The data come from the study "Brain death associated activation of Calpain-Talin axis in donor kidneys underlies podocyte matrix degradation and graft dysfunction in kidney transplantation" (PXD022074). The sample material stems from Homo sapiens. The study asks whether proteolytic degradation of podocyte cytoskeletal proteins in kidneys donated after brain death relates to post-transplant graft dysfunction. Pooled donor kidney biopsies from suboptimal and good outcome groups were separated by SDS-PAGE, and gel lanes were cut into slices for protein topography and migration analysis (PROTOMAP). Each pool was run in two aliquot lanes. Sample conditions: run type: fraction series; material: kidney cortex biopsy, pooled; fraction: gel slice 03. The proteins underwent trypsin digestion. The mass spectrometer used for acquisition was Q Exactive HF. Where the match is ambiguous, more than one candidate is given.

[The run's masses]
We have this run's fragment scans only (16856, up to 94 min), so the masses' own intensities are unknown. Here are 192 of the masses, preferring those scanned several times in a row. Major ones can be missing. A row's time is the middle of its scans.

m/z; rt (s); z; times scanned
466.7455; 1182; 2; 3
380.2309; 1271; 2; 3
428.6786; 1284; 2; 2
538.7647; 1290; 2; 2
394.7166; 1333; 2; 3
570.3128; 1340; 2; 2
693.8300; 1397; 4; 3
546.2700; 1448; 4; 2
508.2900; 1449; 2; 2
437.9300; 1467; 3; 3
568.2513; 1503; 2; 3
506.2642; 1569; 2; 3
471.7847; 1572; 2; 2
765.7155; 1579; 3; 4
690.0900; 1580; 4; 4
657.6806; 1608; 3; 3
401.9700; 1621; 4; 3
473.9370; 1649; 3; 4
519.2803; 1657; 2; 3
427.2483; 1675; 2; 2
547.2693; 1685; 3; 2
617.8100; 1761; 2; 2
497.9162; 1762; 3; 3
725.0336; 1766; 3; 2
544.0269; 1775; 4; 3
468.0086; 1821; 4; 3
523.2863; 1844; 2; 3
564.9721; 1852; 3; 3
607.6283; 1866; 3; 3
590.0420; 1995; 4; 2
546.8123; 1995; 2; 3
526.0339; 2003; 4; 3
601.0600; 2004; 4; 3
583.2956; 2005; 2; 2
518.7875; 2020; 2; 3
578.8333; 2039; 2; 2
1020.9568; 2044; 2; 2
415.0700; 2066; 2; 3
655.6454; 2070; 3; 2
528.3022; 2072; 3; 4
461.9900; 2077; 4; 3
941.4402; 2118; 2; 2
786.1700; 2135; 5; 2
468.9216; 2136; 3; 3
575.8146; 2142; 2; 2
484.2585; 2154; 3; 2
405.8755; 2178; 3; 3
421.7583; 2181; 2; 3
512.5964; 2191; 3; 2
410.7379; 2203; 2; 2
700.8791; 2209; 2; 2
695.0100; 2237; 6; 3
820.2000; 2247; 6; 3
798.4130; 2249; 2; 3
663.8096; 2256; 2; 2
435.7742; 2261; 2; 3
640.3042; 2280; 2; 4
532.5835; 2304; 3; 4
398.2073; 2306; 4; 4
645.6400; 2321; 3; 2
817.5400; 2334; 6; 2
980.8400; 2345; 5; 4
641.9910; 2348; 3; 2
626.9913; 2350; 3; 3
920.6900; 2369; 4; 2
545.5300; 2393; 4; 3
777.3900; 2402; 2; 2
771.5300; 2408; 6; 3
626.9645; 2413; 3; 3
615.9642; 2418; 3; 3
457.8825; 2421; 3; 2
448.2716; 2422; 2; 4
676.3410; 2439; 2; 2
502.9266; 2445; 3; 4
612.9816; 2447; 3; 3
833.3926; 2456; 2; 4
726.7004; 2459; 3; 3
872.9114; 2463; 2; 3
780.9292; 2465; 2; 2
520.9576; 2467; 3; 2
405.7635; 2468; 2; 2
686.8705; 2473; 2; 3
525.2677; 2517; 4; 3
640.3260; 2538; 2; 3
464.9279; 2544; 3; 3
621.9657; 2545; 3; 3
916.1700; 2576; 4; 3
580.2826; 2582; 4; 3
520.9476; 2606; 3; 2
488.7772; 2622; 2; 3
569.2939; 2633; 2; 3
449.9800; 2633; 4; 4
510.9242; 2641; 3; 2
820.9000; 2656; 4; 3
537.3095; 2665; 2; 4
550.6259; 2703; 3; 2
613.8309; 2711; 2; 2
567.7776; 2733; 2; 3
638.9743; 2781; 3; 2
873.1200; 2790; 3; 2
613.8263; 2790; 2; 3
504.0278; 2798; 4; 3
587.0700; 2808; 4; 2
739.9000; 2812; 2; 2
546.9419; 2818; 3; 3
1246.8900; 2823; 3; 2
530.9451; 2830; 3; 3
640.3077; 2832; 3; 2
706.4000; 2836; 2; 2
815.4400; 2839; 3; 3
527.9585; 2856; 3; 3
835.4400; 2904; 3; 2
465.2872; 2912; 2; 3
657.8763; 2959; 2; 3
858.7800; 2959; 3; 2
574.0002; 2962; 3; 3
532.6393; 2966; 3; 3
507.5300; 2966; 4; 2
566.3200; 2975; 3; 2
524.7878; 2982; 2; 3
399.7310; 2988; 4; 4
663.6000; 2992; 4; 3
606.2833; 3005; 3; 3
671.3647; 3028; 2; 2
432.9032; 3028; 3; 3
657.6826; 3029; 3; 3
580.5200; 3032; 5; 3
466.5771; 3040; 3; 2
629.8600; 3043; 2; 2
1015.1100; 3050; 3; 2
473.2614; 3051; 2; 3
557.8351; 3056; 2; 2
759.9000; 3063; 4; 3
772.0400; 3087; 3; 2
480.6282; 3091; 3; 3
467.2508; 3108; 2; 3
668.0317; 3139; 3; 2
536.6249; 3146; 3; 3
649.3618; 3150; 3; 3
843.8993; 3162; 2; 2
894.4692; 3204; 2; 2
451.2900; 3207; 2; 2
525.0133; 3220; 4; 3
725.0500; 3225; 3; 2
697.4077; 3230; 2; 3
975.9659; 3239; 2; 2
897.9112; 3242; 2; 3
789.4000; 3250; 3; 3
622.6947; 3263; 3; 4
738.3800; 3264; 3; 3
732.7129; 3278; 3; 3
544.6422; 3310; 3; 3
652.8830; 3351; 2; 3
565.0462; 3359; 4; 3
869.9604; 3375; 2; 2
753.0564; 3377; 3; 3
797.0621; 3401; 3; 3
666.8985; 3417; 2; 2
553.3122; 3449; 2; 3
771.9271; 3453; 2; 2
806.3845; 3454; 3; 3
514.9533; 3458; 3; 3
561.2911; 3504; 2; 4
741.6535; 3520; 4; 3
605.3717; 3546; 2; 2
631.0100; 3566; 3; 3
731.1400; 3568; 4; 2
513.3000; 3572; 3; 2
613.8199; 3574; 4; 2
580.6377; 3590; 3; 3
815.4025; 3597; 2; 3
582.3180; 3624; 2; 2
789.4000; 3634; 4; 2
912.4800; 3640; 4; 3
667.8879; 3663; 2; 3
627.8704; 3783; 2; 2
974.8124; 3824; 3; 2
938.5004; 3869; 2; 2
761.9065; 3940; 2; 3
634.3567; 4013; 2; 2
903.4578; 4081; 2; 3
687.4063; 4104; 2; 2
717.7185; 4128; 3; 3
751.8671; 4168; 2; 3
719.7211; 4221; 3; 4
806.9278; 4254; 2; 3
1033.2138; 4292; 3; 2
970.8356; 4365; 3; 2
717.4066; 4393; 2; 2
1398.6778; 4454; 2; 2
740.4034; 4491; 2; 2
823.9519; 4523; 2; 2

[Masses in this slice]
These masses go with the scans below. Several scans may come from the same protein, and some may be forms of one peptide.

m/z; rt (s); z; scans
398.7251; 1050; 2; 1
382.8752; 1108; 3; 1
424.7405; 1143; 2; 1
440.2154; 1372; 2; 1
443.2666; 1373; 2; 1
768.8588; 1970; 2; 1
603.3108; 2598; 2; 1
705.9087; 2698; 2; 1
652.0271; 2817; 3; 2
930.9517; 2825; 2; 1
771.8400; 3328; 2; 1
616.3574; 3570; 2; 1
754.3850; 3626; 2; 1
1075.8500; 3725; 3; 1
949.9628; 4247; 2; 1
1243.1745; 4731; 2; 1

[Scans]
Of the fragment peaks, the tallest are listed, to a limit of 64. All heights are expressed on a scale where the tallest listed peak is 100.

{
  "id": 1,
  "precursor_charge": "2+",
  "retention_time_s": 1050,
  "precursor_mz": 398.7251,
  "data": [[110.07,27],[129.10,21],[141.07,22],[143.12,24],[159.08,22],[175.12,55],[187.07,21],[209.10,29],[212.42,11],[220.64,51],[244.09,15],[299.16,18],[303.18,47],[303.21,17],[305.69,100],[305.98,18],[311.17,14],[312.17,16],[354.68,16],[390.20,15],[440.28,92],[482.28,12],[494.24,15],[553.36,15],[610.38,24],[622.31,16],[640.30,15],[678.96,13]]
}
Assignment: ADGIHRK (probable, 90%)
Source protein: Intermembrane lipid transfer protein VPS13A (VPS13A, Q96RL7)
Fragment ions: 305.69 is y5^2+ | 440.28 is y3 | 110.07 is Imm-H | 610.38 is y5 | 159.08 is a2 | 129.10 is y1-H2O | 187.07 is b2 | 303.21 is y2 | 494.24 is b5 | 244.09 is b3 | 553.36 is y4

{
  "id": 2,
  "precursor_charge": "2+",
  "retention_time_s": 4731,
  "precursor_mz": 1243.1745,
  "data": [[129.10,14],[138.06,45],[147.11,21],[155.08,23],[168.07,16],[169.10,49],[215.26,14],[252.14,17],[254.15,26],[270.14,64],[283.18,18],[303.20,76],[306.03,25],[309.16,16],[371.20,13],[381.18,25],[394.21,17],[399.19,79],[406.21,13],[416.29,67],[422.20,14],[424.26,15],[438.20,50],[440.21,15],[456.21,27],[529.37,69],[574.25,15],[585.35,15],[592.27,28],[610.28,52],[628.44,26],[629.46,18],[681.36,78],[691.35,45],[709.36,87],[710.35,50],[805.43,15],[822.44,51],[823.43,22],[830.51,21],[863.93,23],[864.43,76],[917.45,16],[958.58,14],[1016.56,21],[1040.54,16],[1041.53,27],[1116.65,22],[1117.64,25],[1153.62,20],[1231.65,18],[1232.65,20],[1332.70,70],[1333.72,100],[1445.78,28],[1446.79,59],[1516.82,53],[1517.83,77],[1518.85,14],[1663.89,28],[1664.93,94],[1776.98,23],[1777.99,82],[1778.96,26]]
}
Assignment: PATEGPGVLFAITDSAQAMVLLGVK (secure, 99%)
Source protein: Collagen alpha-1(XVIII) chain (COL18A1, P39060)
Fragment ions: 1333.72 is y13 13C | 709.36 is b8 | 399.19 is b4 | 681.36 is a8 | 1517.83 is y15 13C | 303.20 is y3 | 1332.70 is y13 | 529.37 is y5 | 416.29 is y4 | 270.14 is b3 | 1516.82 is y15 | 610.28 is b7 | 822.44 is b9 | 438.20 is b5-H2O | 169.10 is b2 | 691.35 is b8-H2O | 1663.89 is y16 | 592.27 is b7-H2O | 1445.78 is y14 | 456.21 is b5 | 254.15 is internal PGV | 628.44 is y6 | 381.18 is b4-H2O | 155.08 is internal GP | 1776.98 is y17 | 1116.65 is y11 | 830.51 is y8 | 147.11 is y1 | 1153.62 is b12 | 252.14 is b3-H2O | 1040.54 is b11 | 129.10 is y1-H2O | 958.58 is y9

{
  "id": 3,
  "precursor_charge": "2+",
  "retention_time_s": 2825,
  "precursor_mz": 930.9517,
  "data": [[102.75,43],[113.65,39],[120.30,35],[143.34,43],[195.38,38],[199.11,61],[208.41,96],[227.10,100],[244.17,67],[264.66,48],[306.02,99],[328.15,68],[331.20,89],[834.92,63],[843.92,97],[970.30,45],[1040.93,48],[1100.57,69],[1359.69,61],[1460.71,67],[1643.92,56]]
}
Assignment: SSPETGTTGDVAWQISPK (probable, 90%)
Source protein: Protein prune homolog 2 (PRUNE2, Q8WUY3)
Fragment ions: 843.92 is y16^2+ | 331.20 is y3 | 1100.57 is y10 | 328.15 is internal PET | 244.17 is y2 | 834.92 is y16-H2O^2+ | 1359.69 is y13

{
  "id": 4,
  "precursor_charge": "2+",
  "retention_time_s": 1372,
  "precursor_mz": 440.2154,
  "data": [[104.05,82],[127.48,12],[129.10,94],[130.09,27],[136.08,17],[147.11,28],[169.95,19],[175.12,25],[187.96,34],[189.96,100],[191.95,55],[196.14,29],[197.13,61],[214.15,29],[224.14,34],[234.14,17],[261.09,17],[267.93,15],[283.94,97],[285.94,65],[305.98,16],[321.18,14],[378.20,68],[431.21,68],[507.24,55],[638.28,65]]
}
Assignment: QLMEGSSK (secure, 99%)
Source protein: 3-hydroxyisobutyryl-CoA hydrolase, mitochondrial (HIBCH, Q6NVY1)
Fragment ions: 129.10 is y1-H2O | 104.05 is Imm-M | 431.21 is parent-H2O^2+ | 378.20 is y4 | 638.28 is y6 | 507.24 is y5 | 224.14 is b2-H2O | 214.15 is a2 | 147.11 is y1 | 130.09 is y1-NH3 | 234.14 is y2 | 261.09 is internal ME | 321.18 is y3

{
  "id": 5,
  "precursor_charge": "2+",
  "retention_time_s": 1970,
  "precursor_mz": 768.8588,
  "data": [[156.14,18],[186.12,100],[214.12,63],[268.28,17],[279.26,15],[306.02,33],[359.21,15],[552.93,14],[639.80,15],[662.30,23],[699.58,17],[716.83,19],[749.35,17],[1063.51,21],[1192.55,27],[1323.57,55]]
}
Assignment: NVMEEGKDFQPSR (probable, 90%)
Source protein: Coatomer subunit beta' (COPB2, P35606)
Fragment ions: 186.12 is a2 | 214.12 is b2 | 1192.55 is y10 | 662.30 is y11^2+ | 1063.51 is y9 | 749.35 is y6 | 359.21 is y3

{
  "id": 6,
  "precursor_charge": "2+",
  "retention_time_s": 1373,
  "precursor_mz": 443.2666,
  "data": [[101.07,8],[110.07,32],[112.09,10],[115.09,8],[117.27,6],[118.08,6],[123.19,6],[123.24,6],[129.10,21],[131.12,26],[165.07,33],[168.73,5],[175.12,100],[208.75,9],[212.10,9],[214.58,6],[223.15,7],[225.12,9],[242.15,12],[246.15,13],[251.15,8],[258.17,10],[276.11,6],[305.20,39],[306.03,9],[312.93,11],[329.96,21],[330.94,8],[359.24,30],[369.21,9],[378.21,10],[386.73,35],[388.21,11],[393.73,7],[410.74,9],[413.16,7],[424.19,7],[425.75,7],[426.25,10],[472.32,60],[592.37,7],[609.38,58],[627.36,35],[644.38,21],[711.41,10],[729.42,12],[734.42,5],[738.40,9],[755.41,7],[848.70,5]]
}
Assignment: LQEALRR (uncertain, 45%); or IQERIAR (outside chance, 20%)
Fragment ions for the first candidate: 175.12 is y1 | 386.73 is y6^2+ | 627.36 is y5-NH3 | 644.38 is y5 | 242.15 is b2 | 258.17 is y4^2+ | 378.21 is y6-NH3^2+ | 711.41 is b6 | 112.09 is Imm-R-NH3 | 225.12 is b2-NH3 | 101.07 is Imm-Q | 755.41 is y6-NH3

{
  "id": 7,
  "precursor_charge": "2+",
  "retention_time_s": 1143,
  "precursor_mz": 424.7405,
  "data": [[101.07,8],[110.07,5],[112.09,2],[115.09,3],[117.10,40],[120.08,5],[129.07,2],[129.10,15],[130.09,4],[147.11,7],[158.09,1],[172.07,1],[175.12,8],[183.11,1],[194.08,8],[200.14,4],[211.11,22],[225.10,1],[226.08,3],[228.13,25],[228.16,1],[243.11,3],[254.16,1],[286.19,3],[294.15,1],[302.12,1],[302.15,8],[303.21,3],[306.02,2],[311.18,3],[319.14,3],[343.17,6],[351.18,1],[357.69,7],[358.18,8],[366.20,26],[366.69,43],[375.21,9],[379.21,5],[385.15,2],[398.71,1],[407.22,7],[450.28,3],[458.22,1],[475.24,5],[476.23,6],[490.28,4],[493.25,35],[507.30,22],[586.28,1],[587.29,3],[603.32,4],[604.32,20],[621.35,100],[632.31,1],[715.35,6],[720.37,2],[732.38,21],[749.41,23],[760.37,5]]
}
Assignment: VQNGFRK (secure, 99%)
Source protein: Collagen alpha-1(XVIII) chain (COL18A1, P39060)
Fragment ions: 621.35 is y5 | 366.69 is y6-NH3^2+ | 228.13 is b2 | 749.41 is y6 | 507.30 is y4 | 211.11 is b2-NH3 | 732.38 is y6-NH3 | 604.32 is y5-NH3 | 129.10 is y1-H2O | 375.21 is y6^2+ | 101.07 is Imm-Q | 147.11 is y1 | 343.17 is b6-NH3^2+ | 475.24 is internal NGFR | 120.08 is Imm-F | 200.14 is a2 | 130.09 is y1-NH3 | 490.28 is y4-NH3 | 450.28 is y3 | 286.19 is y2-NH3 | 311.18 is y5^2+ | 243.11 is internal QN | 319.14 is internal NGF | 303.21 is y2 | 112.09 is Imm-R-NH3 | 254.16 is y4^2+ | 172.07 is internal NG

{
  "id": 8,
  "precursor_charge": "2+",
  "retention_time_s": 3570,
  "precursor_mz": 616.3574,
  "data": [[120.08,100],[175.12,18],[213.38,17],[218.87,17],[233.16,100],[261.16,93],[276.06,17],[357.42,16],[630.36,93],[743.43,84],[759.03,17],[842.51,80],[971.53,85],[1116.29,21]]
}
Assignment: LFEVITLSGPR (secure, 99%)
Source protein: Unconventional myosin-VIIb (MYO7B, Q6PIF6)
Fragment ions: 120.08 is Imm-F | 233.16 is a2 | 261.16 is b2 | 630.36 is y6 | 971.53 is y9 | 743.43 is y7 | 842.51 is y8 | 175.12 is y1

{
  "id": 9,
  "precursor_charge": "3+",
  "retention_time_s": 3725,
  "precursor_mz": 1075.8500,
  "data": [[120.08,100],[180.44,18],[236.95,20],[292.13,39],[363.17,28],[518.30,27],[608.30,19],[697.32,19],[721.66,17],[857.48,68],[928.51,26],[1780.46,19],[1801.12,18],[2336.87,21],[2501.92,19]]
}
Assignment: SGFAFSSSELLDNSPSEINNEAAPEIWGKK at M+1 (outside chance, 30%); or SGFAFSSSELLDN[+0.9840]SPSEINNEAAPEIWGKK (outside chance, 10%); or SGFAFSSSELLDNSPSEINN[+0.9840]EAAPEIWGKK (outside chance, 10%); or SGFAFSSSELLDNSPSEIN[+0.9840]NEAAPEIWGKK (outside chance, 10%)
Source protein: Protein prune homolog 2 (PRUNE2, Q8WUY3), if the peptide is right
Fragment ions for the first candidate: 120.08 is Imm-F | 857.48 is y7 | 292.13 is b3 | 363.17 is b4 | 518.30 is y4 | 928.51 is y8

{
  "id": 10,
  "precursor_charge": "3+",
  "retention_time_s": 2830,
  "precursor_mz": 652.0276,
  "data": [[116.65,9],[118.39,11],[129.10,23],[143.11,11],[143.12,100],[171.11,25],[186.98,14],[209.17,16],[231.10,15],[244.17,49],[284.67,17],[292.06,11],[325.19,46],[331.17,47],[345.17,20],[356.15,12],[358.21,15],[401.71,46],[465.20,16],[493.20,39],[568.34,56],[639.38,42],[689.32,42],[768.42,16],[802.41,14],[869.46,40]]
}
Assignment: VAPEEHPVLLTEAPLNPK (favoured, 80%); or VAPDEHPILLTEAPLNPK (outside chance, 10%)
Source protein: Actin, cytoplasmic 2 (ACTG1, P63261) (or a close relative), if the peptide is right
Fragment ions for the first candidate: 143.12 is a2 | 568.34 is y5 | 244.17 is y2 | 325.19 is internal PLN | 689.32 is internal PEEHPV | 639.38 is y6 | 869.46 is y8 | 493.20 is internal PEEH | 171.11 is b2 | 129.10 is y1-H2O | 284.67 is y5^2+ | 768.42 is y7 | 231.10 is internal TE | 358.21 is y3 | 356.15 is internal PEE

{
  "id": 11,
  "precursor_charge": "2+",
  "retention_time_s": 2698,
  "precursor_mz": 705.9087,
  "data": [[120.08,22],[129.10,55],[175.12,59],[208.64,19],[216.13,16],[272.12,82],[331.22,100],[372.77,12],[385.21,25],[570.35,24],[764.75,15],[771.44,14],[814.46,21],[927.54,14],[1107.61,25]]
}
Assignment: AAEIVLSALPDRR (secure, 99%)
Source protein: Protein prune homolog 2 (PRUNE2, Q8WUY3)
Fragment ions: 331.22 is y2 | 272.12 is b3 | 175.12 is y1 | 385.21 is b4 | 570.35 is y10^2+ | 814.46 is y7 | 927.54 is y8

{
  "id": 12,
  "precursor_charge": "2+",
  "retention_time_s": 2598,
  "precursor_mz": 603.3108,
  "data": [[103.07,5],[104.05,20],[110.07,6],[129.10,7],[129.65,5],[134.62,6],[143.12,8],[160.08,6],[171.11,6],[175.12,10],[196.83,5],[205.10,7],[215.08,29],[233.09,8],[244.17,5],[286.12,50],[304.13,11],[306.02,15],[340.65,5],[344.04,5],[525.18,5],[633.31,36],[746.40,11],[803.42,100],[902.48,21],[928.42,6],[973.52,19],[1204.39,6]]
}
Assignment: MTAVGLGQMAAR (secure, 99%)
Source protein: Solute carrier family 22 member 12 (SLC22A12, Q96S37)
Fragment ions: 803.42 is y8 | 286.12 is b3-H2O | 633.31 is y6 | 215.08 is b2-H2O | 104.05 is Imm-M | 973.52 is y10 | 304.13 is b3 | 746.40 is y7 | 175.12 is y1 | 233.09 is b2 | 143.12 is internal AV-CO | 205.10 is a2 | 171.11 is internal AV

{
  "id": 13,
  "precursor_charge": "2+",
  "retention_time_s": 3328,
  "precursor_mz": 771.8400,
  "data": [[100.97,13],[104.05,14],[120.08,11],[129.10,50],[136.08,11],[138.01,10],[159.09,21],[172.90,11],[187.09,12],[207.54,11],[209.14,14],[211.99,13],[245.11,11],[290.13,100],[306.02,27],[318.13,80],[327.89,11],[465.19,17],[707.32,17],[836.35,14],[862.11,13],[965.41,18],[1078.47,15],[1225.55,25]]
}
Assignment: MWFLEESNETEK (probable, 90%)
Source protein: Intermembrane lipid transfer protein VPS13A (VPS13A, Q96RL7)
Fragment ions: 290.13 is a2 | 318.13 is b2 | 129.10 is y1-H2O | 1225.55 is y10 | 159.09 is Imm-W | 965.41 is y8 | 707.32 is b5 | 465.19 is b3 | 1078.47 is y9 | 104.05 is Imm-M | 836.35 is b6 | 120.08 is Imm-F

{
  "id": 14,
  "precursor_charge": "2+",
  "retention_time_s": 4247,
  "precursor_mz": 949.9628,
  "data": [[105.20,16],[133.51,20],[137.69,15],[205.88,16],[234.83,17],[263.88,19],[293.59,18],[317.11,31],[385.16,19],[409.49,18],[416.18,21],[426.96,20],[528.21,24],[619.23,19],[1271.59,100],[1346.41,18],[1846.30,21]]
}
Assignment: GGSDVLVPWEDSFLSYK (uncertain, 60%)
Source protein: Protein prune homolog 2 (PRUNE2, Q8WUY3), if the peptide is right
Fragment ions: 1271.59 is y10 | 317.11 is b4 | 528.21 is internal PWED | 416.18 is b5

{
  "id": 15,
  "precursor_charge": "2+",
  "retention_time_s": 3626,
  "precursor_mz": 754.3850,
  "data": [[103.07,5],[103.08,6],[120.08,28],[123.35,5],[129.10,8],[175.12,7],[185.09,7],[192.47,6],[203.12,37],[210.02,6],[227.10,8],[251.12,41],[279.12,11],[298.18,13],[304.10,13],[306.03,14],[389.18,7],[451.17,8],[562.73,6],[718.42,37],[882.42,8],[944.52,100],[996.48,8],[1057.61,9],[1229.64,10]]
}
Assignment: FMGDLPEPVLYAR (probable, 90%)
Source protein: Unconventional myosin-VIIb (MYO7B, Q6PIF6)
Fragment ions: 944.52 is y8 | 251.12 is a2 | 718.42 is y6 | 120.08 is Imm-F | 304.10 is internal MGD | 279.12 is b2 | 1229.64 is y11 | 1057.61 is y9 | 227.10 is internal PE | 451.17 is b4 | 175.12 is y1

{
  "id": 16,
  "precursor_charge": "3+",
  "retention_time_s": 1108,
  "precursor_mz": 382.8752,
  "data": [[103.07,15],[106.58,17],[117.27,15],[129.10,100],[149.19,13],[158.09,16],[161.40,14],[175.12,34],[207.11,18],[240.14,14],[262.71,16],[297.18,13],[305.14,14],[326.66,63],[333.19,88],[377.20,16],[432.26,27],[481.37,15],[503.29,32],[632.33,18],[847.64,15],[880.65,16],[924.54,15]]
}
Assignment: KEEKEAVSAR (secure, 99%)
Source protein: Cingulin-like protein 1 (CGNL1, Q0VF96)
Fragment ions: 333.19 is y3 | 175.12 is y1 | 503.29 is y5 | 432.26 is y4 | 632.33 is y6 | 377.20 is parent-NH3^3+ | 158.09 is y1-NH3 | 240.14 is b2-H2O

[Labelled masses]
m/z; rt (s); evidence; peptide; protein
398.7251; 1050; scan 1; ADGIHRK; VPS13A
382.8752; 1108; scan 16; KEEKEAVSAR; CGNL1
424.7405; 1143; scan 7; VQNGFRK; COL18A1
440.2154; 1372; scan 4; QLMEGSSK; HIBCH
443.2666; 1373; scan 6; LQEALRR (only a guess); -
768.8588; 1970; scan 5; NVMEEGKDFQPSR; COPB2
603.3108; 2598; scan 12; MTAVGLGQMAAR; SLC22A12
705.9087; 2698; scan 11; AAEIVLSALPDRR; PRUNE2
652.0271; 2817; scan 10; VAPEEHPVLLTEAPLNPK (uncertain); ACTG1 (or a close relative), if the peptide is right
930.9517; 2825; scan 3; SSPETGTTGDVAWQISPK; PRUNE2
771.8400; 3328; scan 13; MWFLEESNETEK; VPS13A
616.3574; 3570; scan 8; LFEVITLSGPR; MYO7B
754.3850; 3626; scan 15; FMGDLPEPVLYAR; MYO7B
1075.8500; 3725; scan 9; SGFAFSSSELLDNSPSEINNEAAPEIWGKK at M+1 (only a guess); PRUNE2, if the peptide is right
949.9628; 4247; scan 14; GGSDVLVPWEDSFLSYK (uncertain); PRUNE2, if the peptide is right
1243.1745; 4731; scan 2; PATEGPGVLFAITDSAQAMVLLGVK; COL18A1

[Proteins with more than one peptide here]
- Scans 1 and 13: 2 peptides of Intermembrane lipid transfer protein VPS13A (VPS13A, Q96RL7). These scans cover residues 1697-1708 and 2229-2235 of its 3174 residues.
- Scans 2 and 7: 2 peptides of Collagen alpha-1(XVIII) chain (COL18A1, P39060). These scans cover residues 515-539 and 1479-1485 of its 1754 residues.
- Scans 3 and 11: 2 peptides of Protein prune homolog 2 (PRUNE2, Q8WUY3). These scans cover residues 1788-1805 and 2426-2438 of its 3088 residues. Scans 9 and 14 may belong here too.
- Scans 8 and 15: 2 peptides of Unconventional myosin-VIIb (MYO7B, Q6PIF6). These scans cover residues 1020-1032 and 1411-1421 of its 2116 residues.